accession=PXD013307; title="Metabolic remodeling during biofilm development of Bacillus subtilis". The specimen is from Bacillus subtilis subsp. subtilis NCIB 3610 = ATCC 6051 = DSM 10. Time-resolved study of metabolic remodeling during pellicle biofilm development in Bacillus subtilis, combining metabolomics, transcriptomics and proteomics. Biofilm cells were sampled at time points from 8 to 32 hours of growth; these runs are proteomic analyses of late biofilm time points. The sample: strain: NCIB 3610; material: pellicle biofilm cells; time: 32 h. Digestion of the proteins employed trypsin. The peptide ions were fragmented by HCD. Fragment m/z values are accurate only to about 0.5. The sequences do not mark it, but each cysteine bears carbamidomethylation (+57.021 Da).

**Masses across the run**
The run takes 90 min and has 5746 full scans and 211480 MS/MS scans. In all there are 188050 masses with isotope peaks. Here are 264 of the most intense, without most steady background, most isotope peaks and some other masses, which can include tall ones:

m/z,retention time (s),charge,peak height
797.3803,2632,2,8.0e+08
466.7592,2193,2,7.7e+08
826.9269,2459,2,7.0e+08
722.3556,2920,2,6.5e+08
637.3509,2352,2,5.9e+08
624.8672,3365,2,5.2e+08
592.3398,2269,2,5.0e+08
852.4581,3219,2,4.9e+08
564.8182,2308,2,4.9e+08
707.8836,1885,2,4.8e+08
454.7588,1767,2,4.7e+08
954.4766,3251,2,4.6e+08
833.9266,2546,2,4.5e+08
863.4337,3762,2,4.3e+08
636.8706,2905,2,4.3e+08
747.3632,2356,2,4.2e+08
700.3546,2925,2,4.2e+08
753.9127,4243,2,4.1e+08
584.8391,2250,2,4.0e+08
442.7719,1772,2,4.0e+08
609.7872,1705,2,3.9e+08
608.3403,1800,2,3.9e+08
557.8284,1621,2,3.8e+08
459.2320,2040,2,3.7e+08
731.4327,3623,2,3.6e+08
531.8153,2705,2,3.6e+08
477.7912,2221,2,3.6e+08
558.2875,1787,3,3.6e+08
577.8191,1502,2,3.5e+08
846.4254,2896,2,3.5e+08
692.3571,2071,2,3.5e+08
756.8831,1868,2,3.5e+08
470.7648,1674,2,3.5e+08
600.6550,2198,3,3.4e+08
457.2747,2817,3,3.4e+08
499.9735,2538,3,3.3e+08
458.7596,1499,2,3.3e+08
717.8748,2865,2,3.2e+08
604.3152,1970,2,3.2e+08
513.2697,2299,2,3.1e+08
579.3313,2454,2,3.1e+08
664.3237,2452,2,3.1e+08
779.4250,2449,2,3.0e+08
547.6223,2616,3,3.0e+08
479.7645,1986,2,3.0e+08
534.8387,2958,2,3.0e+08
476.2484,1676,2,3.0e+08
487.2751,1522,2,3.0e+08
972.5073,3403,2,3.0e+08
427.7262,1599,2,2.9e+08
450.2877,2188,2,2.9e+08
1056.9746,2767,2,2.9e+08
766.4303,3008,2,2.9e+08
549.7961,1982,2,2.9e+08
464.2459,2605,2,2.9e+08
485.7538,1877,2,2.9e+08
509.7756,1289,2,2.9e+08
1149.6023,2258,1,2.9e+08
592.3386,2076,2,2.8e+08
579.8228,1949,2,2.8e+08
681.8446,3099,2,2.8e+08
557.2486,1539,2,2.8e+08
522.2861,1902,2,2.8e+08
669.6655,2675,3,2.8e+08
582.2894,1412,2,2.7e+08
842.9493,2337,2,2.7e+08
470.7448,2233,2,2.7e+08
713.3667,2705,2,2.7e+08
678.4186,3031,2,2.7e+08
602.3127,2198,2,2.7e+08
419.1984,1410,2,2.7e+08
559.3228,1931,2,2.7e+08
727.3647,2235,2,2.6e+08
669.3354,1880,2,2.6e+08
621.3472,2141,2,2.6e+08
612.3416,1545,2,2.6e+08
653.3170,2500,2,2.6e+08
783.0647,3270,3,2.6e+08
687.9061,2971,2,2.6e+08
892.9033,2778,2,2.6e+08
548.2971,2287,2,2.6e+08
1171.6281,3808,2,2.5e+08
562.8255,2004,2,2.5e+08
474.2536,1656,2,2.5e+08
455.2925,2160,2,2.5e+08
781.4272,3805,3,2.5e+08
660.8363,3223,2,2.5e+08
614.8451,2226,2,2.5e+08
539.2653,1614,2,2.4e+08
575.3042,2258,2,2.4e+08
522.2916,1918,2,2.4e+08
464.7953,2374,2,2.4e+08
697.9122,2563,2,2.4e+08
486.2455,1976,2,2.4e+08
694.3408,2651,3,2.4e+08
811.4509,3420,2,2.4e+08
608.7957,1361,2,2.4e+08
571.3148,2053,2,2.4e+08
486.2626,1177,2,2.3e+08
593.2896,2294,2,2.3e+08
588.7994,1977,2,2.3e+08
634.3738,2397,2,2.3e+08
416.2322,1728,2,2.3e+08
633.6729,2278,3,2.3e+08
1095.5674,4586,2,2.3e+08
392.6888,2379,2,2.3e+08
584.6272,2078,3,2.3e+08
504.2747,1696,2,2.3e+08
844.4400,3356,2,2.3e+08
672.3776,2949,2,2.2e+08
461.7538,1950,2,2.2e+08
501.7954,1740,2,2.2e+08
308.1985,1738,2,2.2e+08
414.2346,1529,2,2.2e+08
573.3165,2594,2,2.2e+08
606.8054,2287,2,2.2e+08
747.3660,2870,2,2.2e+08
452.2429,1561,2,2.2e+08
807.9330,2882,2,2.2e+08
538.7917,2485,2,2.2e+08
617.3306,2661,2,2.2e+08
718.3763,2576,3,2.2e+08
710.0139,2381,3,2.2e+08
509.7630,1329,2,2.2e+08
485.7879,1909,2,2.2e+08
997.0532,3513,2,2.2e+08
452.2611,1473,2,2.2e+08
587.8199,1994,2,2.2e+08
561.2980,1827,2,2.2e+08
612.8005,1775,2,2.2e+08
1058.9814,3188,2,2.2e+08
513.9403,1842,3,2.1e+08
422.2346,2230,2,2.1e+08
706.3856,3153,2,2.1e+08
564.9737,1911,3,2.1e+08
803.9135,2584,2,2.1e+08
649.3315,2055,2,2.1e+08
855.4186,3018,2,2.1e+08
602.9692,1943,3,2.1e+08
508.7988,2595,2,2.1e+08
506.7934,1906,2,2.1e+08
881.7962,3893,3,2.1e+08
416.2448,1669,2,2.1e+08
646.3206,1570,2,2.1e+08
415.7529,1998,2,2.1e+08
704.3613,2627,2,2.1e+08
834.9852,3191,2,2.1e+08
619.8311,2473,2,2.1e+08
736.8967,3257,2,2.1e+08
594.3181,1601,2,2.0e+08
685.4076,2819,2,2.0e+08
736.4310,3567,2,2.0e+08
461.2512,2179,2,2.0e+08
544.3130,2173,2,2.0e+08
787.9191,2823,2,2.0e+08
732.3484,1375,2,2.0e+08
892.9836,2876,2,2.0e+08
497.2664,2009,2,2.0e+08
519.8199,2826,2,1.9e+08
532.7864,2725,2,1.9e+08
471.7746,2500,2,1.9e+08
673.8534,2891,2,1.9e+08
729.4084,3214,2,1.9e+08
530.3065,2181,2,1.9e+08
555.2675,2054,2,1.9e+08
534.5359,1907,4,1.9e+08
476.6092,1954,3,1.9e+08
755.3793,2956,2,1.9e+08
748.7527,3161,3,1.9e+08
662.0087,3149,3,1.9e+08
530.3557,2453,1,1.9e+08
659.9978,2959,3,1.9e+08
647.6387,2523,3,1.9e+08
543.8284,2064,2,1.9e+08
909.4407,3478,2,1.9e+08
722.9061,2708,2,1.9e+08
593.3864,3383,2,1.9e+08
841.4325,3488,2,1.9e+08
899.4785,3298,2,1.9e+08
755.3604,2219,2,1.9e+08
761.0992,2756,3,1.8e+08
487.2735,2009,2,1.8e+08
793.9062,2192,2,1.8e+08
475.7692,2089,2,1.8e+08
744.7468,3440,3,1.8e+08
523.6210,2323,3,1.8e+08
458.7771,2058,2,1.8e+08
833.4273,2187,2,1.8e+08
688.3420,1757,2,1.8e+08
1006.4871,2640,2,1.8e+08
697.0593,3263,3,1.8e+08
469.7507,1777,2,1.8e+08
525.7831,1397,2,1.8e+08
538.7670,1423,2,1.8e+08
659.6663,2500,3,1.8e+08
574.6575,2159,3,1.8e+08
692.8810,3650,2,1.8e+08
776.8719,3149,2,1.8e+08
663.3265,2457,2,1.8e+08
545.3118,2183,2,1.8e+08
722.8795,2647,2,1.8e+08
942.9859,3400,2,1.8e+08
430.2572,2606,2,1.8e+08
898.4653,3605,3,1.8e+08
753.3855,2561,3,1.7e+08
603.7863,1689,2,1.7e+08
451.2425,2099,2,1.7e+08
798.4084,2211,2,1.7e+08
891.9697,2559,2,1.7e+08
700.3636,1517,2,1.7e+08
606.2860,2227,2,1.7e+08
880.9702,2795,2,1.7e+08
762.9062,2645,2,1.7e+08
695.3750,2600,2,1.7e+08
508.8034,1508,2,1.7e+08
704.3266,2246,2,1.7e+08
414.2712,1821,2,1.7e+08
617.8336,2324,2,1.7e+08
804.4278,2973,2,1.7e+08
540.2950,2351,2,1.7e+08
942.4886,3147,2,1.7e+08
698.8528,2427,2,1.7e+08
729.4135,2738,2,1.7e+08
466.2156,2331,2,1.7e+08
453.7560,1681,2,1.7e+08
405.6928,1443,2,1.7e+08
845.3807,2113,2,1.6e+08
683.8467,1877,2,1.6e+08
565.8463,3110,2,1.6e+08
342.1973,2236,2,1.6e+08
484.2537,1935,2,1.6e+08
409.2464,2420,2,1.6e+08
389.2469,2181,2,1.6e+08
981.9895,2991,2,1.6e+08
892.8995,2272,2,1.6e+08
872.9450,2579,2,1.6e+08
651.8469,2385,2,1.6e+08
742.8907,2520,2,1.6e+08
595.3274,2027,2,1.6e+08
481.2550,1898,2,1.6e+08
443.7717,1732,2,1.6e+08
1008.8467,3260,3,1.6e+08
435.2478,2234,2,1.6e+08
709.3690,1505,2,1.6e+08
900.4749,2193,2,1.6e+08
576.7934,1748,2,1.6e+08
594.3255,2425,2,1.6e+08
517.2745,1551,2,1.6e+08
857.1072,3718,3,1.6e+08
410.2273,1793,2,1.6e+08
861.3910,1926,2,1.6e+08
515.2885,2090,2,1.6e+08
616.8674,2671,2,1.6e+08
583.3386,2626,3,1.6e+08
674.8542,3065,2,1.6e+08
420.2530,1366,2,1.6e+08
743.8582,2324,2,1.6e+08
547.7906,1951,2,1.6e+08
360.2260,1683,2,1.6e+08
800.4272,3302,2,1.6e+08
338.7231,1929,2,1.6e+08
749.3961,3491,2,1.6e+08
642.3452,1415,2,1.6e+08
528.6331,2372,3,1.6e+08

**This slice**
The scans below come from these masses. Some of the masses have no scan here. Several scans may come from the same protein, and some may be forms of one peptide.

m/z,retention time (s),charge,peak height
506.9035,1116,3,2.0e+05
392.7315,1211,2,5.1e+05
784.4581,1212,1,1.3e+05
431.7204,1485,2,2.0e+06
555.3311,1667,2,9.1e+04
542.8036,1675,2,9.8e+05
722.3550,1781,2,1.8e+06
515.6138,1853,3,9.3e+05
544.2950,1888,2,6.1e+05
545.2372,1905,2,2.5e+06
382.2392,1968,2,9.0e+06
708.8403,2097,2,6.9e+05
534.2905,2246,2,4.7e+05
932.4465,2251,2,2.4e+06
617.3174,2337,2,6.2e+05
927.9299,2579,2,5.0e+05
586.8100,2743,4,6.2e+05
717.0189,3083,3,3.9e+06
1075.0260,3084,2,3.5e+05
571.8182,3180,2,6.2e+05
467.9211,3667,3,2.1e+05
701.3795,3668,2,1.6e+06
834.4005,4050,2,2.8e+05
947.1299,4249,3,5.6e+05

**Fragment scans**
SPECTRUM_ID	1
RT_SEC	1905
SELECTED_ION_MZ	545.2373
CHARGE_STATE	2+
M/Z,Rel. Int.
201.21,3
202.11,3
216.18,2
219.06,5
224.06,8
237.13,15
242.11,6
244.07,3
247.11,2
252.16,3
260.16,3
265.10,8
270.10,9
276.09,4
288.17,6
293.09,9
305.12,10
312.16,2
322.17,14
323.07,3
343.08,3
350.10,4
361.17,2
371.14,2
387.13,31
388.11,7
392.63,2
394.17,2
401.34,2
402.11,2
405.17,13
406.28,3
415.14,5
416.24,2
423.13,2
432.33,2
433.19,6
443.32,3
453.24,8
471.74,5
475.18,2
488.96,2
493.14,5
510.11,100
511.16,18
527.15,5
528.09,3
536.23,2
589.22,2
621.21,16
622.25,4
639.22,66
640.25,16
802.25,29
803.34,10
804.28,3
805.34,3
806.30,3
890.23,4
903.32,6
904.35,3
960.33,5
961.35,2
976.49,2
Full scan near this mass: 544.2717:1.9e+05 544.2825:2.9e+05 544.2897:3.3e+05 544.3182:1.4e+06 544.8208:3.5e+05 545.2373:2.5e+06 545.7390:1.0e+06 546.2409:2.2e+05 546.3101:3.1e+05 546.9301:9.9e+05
Marked peaks:
mz,ion
322.17,y2
453.24,y3
510.11,y4
639.22,y5
802.25,y6
903.32,y7
960.33,y8
288.17,b3
305.12,y2-NH3
493.14,y4-NH3
621.21,y5-H2O
270.10,b3-H2O
433.19,b4-H2O
260.16,a3
423.13,a4
511.16,y4 isotope
640.25,y5 isotope
803.34,y6 isotope
904.35,y7 isotope
961.35,y8 isotope
Assignment: EGTYEGMFR (secure)
Source protein: Manganese-binding lipoprotein MntA (mntA, O34385)

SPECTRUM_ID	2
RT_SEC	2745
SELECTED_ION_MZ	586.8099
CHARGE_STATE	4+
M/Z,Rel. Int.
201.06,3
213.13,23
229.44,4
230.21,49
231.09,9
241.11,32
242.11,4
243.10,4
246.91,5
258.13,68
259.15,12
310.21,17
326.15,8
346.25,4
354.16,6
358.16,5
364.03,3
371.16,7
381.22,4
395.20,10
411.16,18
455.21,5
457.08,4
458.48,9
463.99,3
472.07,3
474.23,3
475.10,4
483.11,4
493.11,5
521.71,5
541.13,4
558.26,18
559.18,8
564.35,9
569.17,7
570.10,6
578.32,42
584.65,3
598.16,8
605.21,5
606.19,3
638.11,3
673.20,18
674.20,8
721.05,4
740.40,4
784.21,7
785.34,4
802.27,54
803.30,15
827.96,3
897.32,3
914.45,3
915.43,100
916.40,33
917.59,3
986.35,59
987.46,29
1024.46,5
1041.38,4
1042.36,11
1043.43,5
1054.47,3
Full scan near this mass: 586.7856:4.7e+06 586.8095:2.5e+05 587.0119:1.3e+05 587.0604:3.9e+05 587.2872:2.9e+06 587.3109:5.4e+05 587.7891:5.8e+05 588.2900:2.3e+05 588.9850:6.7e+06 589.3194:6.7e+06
Marked peaks:
mz,ion
381.22,y3
740.40,y6
1054.47,y9
395.20,b4
605.21,b6
Assignment: HSGLPLSSDALVLSNIETEPHK (favoured)
Source protein: Probable oligo-1,6-glucosidase 3 (yugT, O05242), if the peptide is right

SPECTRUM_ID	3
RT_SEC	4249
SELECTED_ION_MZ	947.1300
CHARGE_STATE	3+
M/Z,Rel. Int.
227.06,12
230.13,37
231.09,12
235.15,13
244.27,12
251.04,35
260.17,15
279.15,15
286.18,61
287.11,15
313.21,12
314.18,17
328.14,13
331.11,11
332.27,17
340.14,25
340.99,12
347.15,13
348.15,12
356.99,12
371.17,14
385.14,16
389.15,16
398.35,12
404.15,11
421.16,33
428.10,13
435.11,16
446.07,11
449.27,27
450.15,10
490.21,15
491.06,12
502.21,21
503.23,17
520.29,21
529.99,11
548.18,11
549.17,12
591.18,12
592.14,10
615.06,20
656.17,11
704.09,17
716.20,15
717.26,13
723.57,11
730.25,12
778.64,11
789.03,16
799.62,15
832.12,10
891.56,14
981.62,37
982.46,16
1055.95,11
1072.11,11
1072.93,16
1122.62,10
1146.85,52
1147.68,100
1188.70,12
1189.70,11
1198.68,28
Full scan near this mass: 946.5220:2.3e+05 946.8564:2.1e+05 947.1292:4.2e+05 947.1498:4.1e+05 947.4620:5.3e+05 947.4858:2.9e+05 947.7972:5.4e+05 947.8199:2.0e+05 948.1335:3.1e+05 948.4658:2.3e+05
Marked peaks:
mz,ion
260.17,y2
389.15,y3
490.21,y4
1146.85,y20++
286.18,b3
449.27,b4
548.18,b5
371.17,y3-H2O
421.16,a4
450.15,b4 isotope
Assignment: GLDYVPSFPYHMNADGIMDLLTELK (probable)
Source protein: Probable oligo-1,6-glucosidase 3 (yugT, O05242)

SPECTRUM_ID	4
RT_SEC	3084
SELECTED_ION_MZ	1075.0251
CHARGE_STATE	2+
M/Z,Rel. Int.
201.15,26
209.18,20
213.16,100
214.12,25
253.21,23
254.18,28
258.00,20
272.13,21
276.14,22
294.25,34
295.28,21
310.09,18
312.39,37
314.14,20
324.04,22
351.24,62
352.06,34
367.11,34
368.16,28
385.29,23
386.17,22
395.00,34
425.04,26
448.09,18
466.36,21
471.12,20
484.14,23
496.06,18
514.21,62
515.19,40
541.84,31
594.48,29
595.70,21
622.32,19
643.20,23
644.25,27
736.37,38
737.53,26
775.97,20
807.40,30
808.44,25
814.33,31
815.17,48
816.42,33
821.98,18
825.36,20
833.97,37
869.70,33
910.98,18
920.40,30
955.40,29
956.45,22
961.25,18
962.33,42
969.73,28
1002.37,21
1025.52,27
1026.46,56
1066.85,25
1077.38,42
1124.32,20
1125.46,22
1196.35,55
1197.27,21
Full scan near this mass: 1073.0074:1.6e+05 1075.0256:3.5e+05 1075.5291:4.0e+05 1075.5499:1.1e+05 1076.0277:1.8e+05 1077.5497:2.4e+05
Marked peaks:
mz,ion
294.25,y2
351.24,y3
514.21,y4
643.20,y5
814.33,y7
213.16,b2
312.39,b3
736.37,b7
807.40,b8
1025.52,b10
276.14,y2-H2O
466.36,b5-H2O
385.29,a4
Assignment: VLVTAHDAFAYFGNEYGFK (secure)
Source protein: Manganese-binding lipoprotein MntA (mntA, O34385)

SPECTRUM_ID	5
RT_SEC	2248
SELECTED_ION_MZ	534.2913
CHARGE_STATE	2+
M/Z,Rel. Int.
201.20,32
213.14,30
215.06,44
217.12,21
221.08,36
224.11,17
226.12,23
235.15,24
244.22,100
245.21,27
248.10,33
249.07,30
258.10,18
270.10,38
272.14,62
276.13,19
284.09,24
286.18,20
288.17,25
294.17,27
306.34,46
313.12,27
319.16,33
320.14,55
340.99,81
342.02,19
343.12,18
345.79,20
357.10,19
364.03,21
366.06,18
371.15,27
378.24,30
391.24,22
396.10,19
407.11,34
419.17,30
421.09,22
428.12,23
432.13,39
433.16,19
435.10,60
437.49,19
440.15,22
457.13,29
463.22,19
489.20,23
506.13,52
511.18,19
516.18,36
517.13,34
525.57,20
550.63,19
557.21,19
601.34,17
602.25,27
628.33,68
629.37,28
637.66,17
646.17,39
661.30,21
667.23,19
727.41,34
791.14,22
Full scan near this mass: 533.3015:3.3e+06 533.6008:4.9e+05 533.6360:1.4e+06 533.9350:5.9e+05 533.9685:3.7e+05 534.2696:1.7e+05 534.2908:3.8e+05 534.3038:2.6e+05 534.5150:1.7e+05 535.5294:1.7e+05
Marked peaks:
mz,ion
244.22,y2
357.10,y3
428.12,y4
557.21,y5
628.33,y6
727.41,y7
270.10,b3
340.99,b4
440.15,b5
511.18,b6
226.12,y2-H2O
313.12,a4
629.37,y6 isotope
Assignment: [Gln->pyro-Glu]-QSAAVAEAIPK (secure)
Source protein: Manganese-binding lipoprotein MntA (mntA, O34385)

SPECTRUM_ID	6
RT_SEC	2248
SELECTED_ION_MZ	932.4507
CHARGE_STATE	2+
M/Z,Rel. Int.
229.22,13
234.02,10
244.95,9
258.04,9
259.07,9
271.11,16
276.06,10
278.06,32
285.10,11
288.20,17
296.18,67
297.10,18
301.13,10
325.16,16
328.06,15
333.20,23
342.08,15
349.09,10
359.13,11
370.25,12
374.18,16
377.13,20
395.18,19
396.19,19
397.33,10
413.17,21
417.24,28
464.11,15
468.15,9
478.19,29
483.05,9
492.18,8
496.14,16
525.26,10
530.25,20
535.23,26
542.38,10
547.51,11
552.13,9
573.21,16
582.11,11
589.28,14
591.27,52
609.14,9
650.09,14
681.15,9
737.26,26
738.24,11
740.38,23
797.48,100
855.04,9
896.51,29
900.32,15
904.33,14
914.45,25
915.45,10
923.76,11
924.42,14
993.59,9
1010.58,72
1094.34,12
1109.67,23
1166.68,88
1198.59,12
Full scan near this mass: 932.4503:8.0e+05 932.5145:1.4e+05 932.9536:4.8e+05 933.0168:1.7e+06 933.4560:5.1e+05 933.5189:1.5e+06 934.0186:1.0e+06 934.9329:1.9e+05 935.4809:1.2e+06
Marked peaks:
mz,ion
276.06,y2
333.20,y3
464.11,y4
535.23,y5
737.26,y7
900.32,y8
1198.59,y11
296.18,b3
395.18,b4
496.14,b5
278.06,b3-H2O
377.13,b4-H2O
478.19,b5-H2O
591.27,b6-H2O
468.15,a5
738.24,y7 isotope
Assignment: GHTVTIGGQLYSDAMGEK (secure)
Source protein: Manganese-binding lipoprotein MntA (mntA, O34385)

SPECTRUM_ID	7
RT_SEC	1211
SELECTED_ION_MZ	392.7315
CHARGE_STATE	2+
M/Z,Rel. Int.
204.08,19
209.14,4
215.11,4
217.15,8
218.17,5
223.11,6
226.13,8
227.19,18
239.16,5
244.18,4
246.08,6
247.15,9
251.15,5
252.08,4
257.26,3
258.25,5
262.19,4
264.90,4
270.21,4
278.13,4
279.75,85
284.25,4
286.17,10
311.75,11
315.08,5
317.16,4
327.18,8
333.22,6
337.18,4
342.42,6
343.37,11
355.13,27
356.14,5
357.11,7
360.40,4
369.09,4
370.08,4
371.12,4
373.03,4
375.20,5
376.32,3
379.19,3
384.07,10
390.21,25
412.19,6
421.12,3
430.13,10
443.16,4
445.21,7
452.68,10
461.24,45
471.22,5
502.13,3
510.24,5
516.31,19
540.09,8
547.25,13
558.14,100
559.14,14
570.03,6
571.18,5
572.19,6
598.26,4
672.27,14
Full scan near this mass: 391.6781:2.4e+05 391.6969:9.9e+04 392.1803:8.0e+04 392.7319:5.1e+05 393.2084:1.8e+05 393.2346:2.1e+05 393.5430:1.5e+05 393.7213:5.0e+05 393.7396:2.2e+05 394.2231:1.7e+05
Marked peaks:
mz,ion
204.08,y2
333.22,y3
390.21,y4
461.24,y5
558.14,y6
279.75,y6++
227.19,b2
209.14,b2-H2O
384.07,prec-H2O++
559.14,y6 isotope
Assignment: LIPAGEGK (secure)
Source protein: Manganese-binding lipoprotein MntA (mntA, O34385)

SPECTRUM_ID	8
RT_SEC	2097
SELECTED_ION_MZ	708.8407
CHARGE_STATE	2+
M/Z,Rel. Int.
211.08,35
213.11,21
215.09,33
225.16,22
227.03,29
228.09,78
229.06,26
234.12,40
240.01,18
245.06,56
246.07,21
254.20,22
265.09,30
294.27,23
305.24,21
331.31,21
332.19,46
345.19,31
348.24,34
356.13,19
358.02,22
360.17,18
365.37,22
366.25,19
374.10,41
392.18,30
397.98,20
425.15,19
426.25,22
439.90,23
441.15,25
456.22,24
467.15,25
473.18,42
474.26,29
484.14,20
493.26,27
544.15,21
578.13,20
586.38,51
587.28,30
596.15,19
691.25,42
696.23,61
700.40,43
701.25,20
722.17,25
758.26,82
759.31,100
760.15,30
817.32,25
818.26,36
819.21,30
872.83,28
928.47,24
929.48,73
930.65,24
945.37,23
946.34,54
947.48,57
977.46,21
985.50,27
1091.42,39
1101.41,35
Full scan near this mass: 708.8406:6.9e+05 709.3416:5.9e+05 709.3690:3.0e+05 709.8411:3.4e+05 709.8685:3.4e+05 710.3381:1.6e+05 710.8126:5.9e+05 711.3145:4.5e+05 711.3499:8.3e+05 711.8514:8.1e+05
Marked peaks:
mz,ion
345.19,y3
473.18,y4
586.38,y5
758.26,y7
928.47,y9
374.10,b4
456.22,y4-NH3
356.13,b4-H2O
Assignment: DSNGDGIGDIQGIR (probable)
Source protein: Probable oligo-1,6-glucosidase 3 (yugT, O05242)

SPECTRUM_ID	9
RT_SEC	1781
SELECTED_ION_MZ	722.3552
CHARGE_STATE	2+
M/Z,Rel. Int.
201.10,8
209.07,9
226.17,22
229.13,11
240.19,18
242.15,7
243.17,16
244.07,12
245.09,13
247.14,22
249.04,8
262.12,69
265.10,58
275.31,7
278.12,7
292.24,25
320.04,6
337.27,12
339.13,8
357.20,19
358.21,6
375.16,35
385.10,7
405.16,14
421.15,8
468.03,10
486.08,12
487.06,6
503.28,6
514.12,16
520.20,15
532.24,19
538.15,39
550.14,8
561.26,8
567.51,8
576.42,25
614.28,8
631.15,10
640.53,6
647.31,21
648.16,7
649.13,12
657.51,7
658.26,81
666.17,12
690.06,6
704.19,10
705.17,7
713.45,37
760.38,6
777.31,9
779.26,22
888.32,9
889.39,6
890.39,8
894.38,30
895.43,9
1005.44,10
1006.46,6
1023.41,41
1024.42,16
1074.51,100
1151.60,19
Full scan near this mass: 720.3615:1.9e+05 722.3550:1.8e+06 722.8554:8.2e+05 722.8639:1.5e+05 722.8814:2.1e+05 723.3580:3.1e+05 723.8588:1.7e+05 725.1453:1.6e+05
Marked peaks:
mz,ion
262.12,y2
375.16,y3
538.15,y4
666.17,y5
779.26,y6
894.38,y7
1023.41,y8
1151.60,y9
576.42,y9++
658.26,y10++
421.15,b3
550.14,b4
245.09,y2-NH3
357.20,y3-H2O
520.20,y4-H2O
1005.44,y8-H2O
503.28,y8-H2O++
532.24,b4-H2O
760.38,b6-H2O
888.32,b7-H2O
265.10,a2
713.45,prec-H2O++
895.43,y7 isotope
1024.42,y8 isotope
Assignment: EYKEDLQYLDK (secure)
Source protein: Manganese-binding lipoprotein MntA (mntA, O34385)

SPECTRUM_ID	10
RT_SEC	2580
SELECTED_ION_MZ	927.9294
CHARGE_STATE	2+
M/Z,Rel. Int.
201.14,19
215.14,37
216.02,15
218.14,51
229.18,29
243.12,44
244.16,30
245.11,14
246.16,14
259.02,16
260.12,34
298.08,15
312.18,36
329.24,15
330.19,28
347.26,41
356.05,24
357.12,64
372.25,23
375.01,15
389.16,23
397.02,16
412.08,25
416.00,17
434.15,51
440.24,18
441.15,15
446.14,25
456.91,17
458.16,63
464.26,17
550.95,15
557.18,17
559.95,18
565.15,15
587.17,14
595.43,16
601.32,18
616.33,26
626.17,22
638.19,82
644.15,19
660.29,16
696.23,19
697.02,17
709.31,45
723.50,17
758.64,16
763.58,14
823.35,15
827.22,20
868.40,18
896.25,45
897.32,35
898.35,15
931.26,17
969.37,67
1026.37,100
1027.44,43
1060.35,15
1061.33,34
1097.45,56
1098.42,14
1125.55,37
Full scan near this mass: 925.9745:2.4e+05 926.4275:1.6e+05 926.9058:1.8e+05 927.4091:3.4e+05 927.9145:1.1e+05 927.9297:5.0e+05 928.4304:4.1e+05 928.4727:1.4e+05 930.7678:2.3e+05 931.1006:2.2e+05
Marked peaks:
mz,ion
218.14,y2
347.26,y3
434.15,y4
638.19,y6
709.31,y7
969.37,y9
1026.37,y10
1097.45,y11
763.58,y14++
330.19,b3
458.16,b4
644.15,b5
312.18,b3-H2O
626.17,b5-H2O
616.33,a5
868.40,b8-H2O or y16-H2O++
1027.44,y10 isotope
1098.42,y11 isotope
Assignment: TPMQWNAGPYAGFSEAK (secure)
Source protein: Probable oligo-1,6-glucosidase 3 (yugT, O05242)

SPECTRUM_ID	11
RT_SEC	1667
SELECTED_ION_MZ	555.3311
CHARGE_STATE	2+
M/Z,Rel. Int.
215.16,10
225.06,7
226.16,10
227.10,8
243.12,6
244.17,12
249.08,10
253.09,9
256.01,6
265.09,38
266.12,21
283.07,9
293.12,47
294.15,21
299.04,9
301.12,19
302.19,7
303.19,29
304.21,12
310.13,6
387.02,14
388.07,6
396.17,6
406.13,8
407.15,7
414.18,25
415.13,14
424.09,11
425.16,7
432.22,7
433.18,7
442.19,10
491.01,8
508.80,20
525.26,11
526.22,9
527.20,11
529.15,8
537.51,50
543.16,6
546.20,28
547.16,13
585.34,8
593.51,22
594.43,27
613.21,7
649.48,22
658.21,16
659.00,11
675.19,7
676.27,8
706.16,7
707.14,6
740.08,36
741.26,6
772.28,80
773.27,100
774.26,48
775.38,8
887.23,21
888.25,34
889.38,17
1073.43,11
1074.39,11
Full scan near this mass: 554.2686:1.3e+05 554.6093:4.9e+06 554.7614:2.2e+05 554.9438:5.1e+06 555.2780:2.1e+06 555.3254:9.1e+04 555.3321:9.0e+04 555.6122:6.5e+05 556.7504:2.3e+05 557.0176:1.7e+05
Marked peaks: no assignments
Assignment: unassigned

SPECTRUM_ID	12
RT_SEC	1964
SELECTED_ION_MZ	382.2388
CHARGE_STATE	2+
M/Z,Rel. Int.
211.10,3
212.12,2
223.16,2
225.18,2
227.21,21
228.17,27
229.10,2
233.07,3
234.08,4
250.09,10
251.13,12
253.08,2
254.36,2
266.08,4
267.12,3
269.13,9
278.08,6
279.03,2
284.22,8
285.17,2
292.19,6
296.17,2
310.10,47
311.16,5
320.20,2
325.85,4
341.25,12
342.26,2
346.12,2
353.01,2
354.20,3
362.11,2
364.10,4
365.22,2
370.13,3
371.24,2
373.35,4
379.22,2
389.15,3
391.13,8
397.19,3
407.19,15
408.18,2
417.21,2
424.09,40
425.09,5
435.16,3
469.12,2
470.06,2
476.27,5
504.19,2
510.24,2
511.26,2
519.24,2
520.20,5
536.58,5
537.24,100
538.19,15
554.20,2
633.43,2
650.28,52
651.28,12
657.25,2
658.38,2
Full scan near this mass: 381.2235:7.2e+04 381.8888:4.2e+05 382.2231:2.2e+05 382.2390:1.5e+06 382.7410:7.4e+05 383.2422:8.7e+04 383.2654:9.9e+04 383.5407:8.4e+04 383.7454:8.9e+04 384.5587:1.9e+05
Marked peaks: no assignments
Assignment: no reliable match

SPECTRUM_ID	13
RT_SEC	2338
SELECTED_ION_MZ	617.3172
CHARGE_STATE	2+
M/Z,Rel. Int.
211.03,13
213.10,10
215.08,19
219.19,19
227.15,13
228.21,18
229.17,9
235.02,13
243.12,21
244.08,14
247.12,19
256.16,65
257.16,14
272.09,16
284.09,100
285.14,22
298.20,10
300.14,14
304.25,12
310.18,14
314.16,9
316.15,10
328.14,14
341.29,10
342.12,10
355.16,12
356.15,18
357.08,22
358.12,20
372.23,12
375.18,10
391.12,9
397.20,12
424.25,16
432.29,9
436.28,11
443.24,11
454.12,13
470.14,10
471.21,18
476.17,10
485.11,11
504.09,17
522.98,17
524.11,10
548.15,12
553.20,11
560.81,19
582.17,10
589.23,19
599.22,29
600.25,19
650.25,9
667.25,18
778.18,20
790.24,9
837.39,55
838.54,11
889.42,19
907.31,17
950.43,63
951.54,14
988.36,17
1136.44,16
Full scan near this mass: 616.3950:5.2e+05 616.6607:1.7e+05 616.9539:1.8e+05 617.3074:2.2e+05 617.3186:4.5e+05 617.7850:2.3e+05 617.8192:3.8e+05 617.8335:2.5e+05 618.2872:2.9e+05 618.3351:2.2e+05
Marked peaks:
mz,ion
310.18,y2
424.25,y3
553.20,y4
667.25,y5
837.39,y7
950.43,y8
1136.44,y9
284.09,b2
397.20,b3
454.12,b4
650.25,y5-NH3
436.28,b4-H2O
907.31,b8-NH3
256.16,a2
838.54,y7 isotope
951.54,y8 isotope
Assignment: PWIGINENYK (secure)
Source protein: Probable oligo-1,6-glucosidase 3 (yugT, O05242)

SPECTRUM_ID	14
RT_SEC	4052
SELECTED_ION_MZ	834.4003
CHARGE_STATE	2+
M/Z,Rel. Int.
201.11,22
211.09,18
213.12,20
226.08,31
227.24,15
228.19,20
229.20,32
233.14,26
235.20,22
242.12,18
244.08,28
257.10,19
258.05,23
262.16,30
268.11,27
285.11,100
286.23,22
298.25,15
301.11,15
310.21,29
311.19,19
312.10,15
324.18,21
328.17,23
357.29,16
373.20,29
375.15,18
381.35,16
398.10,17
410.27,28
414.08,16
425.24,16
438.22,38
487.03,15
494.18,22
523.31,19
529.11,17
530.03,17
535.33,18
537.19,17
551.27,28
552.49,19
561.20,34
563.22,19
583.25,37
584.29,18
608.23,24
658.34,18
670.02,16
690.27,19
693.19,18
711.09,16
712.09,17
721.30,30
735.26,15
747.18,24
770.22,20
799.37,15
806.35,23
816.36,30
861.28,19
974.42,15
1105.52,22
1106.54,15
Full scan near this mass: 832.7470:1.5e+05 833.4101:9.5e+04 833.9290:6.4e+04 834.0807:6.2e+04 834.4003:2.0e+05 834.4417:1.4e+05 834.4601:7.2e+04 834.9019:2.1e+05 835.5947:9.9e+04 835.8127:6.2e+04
Marked peaks:
mz,ion
262.16,y2
375.15,y3
561.20,y4
747.18,y5
861.28,y6
974.42,y7
1105.52,y8
285.11,b3
563.22,b5
244.08,y2-H2O
268.11,b3-NH3
257.10,a3
1106.54,y8 isotope
Assignment: NAVYDMINWWLDK (secure)
Source protein: Probable oligo-1,6-glucosidase 3 (yugT, O05242)

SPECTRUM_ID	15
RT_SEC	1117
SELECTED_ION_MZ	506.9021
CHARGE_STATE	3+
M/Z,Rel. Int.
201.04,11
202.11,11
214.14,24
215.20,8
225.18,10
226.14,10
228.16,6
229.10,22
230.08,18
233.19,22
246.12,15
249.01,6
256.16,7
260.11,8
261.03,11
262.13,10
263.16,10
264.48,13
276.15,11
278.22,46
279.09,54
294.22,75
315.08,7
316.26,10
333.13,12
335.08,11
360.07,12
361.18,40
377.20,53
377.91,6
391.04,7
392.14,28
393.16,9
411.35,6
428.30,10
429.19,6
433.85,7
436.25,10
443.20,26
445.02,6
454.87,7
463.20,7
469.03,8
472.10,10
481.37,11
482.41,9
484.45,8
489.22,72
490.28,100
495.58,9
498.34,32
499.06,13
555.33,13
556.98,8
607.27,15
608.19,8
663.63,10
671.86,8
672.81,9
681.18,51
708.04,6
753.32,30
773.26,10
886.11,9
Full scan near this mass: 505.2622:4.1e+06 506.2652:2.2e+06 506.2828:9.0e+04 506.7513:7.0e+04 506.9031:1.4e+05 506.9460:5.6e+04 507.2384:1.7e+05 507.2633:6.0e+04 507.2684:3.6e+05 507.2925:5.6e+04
Marked peaks: no assignments
Assignment: no peptide assigned

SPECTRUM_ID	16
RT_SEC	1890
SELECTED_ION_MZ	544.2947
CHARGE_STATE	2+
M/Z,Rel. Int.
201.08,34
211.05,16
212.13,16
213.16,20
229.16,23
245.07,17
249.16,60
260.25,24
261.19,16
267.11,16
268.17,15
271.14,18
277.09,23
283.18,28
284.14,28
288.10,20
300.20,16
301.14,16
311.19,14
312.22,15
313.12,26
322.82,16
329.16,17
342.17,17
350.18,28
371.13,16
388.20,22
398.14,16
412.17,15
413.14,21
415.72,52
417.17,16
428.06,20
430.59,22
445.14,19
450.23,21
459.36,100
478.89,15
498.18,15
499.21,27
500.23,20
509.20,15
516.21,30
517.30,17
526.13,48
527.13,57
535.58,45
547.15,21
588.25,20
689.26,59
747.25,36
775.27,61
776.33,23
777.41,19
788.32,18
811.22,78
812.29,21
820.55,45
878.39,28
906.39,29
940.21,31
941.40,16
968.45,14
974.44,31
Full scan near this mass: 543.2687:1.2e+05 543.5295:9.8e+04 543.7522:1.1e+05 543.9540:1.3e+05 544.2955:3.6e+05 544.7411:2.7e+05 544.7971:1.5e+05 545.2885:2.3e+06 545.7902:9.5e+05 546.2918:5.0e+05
Marked peaks:
mz,ion
260.25,y2
388.20,y3
588.25,y5
689.26,y6
820.55,y7
459.36,y8++
974.44,y9
371.13,a4 or y3-NH3
535.58,prec-H2O++
Assignment: IGPMTAEQLK (secure)
Source protein: Sporulation thiol-disulfide oxidoreductase A (stoA, O31687)

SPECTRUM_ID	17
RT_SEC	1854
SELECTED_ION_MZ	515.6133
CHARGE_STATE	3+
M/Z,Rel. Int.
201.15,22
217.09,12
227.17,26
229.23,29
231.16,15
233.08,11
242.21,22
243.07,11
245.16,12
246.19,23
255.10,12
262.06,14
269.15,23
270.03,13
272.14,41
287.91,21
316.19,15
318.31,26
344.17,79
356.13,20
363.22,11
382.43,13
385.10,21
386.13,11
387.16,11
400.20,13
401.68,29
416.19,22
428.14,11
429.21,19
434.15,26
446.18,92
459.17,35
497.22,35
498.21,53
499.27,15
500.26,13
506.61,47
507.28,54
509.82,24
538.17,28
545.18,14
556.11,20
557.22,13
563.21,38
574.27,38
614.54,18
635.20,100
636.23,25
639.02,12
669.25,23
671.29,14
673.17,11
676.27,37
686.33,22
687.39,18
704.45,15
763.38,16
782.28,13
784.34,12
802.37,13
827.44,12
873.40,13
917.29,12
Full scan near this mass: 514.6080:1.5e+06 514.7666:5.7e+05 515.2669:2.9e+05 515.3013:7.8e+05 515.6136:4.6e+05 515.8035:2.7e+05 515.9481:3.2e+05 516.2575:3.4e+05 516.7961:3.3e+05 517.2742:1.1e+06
Marked peaks:
mz,ion
246.19,y2
538.17,y4
635.20,y5
763.38,y6
382.43,y6++
639.02,y11++
704.45,y12++
229.23,b4++
556.11,b5
669.25,b6
782.28,b7
686.33,b12++
509.82,prec-H2O+++
636.23,y5 isotope
Assignment: HMTSVLLKPYEAR (secure)
Source protein: Probable oligo-1,6-glucosidase 3 (yugT, O05242)

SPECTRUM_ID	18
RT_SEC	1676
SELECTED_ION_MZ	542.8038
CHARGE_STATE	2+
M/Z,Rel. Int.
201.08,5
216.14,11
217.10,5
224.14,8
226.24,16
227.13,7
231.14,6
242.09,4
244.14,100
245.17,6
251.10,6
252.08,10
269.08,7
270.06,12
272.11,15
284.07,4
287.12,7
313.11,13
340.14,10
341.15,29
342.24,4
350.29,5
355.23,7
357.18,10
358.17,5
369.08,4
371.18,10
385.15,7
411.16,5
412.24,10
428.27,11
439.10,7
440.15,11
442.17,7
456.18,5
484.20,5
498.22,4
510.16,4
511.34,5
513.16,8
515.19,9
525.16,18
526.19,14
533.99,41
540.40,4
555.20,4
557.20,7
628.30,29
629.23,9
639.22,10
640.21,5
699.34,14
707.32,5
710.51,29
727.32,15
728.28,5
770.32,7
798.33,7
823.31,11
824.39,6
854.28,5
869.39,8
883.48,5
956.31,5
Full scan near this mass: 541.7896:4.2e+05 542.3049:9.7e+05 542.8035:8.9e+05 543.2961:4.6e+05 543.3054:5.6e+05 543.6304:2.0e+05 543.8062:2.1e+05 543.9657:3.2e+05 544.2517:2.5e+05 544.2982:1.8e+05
Against scan 5, this peptide measures about 17.03 Da heavier. The peaks in common include scan 5's y2, y3, y4, y5, y6 and y7. Moved by the same mass: scan 5's b3 to 287.12, b4 to 358.17.
Marked peaks:
mz,ion
244.14,y2
357.18,y3
428.27,y4
557.20,y5
628.30,y6
727.32,y7
869.39,y9
216.14,b2
287.12,b3
358.17,b4
728.28,b8
411.16,y4-NH3
269.08,b3-H2O
270.06,b3-NH3
341.15,b4-NH3
439.10,b5-H2O
440.15,b5-NH3
510.16,b6-H2O
639.22,b7-H2O
823.31,b9-H2O
340.14,b4-H2O or y3-NH3
533.99,prec-H2O++
629.23,y6 isotope
Assignment: QSAAVAEAIPK (secure)
Source protein: Manganese-binding lipoprotein MntA (mntA, O34385)

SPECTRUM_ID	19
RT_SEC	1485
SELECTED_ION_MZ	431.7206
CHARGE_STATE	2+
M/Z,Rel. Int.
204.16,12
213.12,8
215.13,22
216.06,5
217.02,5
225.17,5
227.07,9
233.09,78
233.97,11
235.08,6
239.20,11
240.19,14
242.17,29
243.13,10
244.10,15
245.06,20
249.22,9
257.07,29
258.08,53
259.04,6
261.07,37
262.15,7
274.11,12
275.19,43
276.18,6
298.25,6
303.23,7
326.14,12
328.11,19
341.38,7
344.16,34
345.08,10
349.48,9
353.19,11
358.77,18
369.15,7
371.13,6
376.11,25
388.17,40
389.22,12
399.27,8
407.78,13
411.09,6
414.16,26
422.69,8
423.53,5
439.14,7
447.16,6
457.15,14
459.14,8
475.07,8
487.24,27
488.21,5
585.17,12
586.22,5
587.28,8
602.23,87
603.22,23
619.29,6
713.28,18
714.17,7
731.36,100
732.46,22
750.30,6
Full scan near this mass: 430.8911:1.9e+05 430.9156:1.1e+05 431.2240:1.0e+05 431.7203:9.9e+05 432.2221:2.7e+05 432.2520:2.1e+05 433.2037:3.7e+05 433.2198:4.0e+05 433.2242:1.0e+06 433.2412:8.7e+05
Marked peaks:
mz,ion
275.19,y2
388.17,y3
487.24,y4
602.23,y5
731.36,y6
261.07,b2
376.11,b3
475.07,b4
257.07,y2-H2O
371.13,y3-NH3
457.15,b4-H2O
233.09,a2
447.16,a4
422.69,prec-H2O++
389.22,y3 isotope
488.21,y4 isotope
603.22,y5 isotope
732.46,y6 isotope
Assignment: MEDVLQK (secure)
Source protein: Manganese-binding lipoprotein MntA (mntA, O34385)

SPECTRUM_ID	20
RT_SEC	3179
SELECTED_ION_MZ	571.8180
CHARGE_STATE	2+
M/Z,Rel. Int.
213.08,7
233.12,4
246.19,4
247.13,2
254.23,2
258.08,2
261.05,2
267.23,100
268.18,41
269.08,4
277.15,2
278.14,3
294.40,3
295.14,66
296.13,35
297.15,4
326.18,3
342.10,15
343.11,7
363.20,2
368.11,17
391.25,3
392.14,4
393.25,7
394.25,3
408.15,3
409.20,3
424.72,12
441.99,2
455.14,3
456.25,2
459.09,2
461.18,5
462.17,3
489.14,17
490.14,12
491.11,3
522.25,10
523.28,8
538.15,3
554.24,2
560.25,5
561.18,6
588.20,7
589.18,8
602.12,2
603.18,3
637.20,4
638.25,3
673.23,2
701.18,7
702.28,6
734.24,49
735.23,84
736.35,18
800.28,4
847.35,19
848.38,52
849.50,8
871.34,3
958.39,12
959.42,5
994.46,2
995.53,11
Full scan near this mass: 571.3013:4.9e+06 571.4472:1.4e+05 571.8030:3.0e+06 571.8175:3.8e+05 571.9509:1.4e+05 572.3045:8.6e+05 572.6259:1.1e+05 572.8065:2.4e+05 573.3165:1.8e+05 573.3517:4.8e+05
Marked peaks:
mz,ion
278.14,y2
391.25,y3
538.15,y4
701.18,y5
800.28,y6
871.34,y7
958.39,y8
261.05,y2-NH3
734.24,b7-H2O
847.35,b8-H2O
959.42,y8 isotope
Assignment: ALSAVYFLMK (probable)
Source protein: Probable oligo-1,6-glucosidase 3 (yugT, O05242)

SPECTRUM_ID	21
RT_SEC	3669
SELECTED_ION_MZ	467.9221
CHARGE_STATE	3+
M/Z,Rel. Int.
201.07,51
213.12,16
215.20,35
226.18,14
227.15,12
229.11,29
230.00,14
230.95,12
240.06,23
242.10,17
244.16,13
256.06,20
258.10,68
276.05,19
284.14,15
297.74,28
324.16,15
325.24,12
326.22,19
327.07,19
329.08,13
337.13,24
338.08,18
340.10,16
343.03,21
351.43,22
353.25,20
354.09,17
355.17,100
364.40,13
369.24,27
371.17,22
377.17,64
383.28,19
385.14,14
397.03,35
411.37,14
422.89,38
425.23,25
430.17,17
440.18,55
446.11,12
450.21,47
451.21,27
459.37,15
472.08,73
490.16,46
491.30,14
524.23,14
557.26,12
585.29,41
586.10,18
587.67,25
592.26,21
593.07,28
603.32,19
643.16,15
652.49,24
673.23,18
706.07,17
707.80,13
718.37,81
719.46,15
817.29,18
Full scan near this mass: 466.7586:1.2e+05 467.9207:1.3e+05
Marked peaks:
mz,ion
276.05,y2
377.17,y3
490.16,y4
603.32,y5
718.37,y6
817.29,y7
215.20,b2
472.08,b4
585.29,b5
343.03,b3 or b6++
491.30,y4 isotope
586.10,b5 isotope
719.46,y6 isotope
Assignment: DVQELVDLLTEK (secure)
Source protein: Manganese-binding lipoprotein MntA (mntA, O34385)

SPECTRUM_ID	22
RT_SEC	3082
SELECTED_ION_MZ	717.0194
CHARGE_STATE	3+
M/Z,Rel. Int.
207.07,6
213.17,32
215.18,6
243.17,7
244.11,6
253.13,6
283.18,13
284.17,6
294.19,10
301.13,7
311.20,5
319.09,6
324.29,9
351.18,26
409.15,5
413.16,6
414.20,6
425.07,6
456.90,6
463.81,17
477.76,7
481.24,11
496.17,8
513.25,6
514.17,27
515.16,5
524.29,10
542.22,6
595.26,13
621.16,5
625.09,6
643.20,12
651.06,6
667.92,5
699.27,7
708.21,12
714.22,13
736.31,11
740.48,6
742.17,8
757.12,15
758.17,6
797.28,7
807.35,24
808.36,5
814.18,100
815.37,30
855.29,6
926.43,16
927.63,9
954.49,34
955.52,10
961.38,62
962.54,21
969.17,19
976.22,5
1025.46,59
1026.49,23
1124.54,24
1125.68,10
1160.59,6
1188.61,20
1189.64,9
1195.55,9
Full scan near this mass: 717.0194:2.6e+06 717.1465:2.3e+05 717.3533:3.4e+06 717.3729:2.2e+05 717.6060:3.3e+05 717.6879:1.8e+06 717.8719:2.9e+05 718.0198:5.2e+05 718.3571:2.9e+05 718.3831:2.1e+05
Same neutral mass as scan 4, in a different charge state and at about the same time. The peaks in common include that scan's b2, b7, b8, y2, y3, y4, y5 and y7.
Marked peaks:
mz,ion
294.19,y2
351.18,y3
514.17,y4
643.20,y5
757.12,y6
814.18,y7
961.38,y8
481.24,y8++
1124.54,y9
1195.55,y10
969.17,y17++
213.17,b2
413.16,b4
621.16,b6
311.20,b6++
736.31,b7
807.35,b8
954.49,b9
477.76,b9++
513.25,b10++
1188.61,b11
595.26,b11++
496.17,y4-H2O
797.28,y7-NH3
1025.46,b10 or y18++
515.16,y4 isotope
758.17,y6 isotope
808.36,b8 isotope
815.37,y7 isotope
955.52,b9 isotope
962.54,y8 isotope
1125.68,y9 isotope
1189.64,b11 isotope
Assignment: VLVTAHDAFAYFGNEYGFK (secure)
Source protein: Manganese-binding lipoprotein MntA (mntA, O34385)

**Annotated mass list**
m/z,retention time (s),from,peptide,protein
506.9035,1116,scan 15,unknown,-
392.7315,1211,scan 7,LIPAGEGK,mntA
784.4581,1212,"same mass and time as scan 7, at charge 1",LIPAGEGK,mntA
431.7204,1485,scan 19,MEDVLQK,mntA
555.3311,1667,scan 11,unknown,-
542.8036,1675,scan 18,QSAAVAEAIPK,mntA
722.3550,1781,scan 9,EYKEDLQYLDK,mntA
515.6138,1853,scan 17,HMTSVLLKPYEAR,yugT
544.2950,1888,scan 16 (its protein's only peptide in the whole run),IGPMTAEQLK,stoA (rests on one peptide)
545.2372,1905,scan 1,EGTYEGMFR,mntA
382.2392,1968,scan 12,unknown,-
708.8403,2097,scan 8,DSNGDGIGDIQGIR,yugT
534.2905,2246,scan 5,[Gln->pyro-Glu]-QSAAVAEAIPK,mntA
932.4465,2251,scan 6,GHTVTIGGQLYSDAMGEK,mntA
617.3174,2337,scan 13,PWIGINENYK,yugT
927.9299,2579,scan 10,TPMQWNAGPYAGFSEAK,yugT
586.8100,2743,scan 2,HSGLPLSSDALVLSNIETEPHK (uncertain),"yugT, if the peptide is right"
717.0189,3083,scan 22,VLVTAHDAFAYFGNEYGFK,mntA
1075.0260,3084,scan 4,VLVTAHDAFAYFGNEYGFK,mntA
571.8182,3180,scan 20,ALSAVYFLMK,yugT
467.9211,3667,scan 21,DVQELVDLLTEK,mntA
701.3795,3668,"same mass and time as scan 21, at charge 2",DVQELVDLLTEK,mntA
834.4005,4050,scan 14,NAVYDMINWWLDK,yugT
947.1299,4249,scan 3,GLDYVPSFPYHMNADGIMDLLTELK,yugT

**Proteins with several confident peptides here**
- Scans 1, 4, 5, 6, 7, 9, 18, 19, 21 and 22: 8 peptides of Manganese-binding lipoprotein MntA (mntA, O34385). These scans cover residues 95-101, 107-117, 120-127, 168-178, 193-211, 228-239, 266-283 and 287-295 of its 306 residues.
- Scans 3, 8, 10, 13, 14, 17 and 20: 7 peptides of Probable oligo-1,6-glucosidase 3 (yugT, O05242). These scans cover residues 21-34, 179-191, 218-242, 347-356, 416-442 and 537-549 of its 554 residues. Scan 2 may belong here too.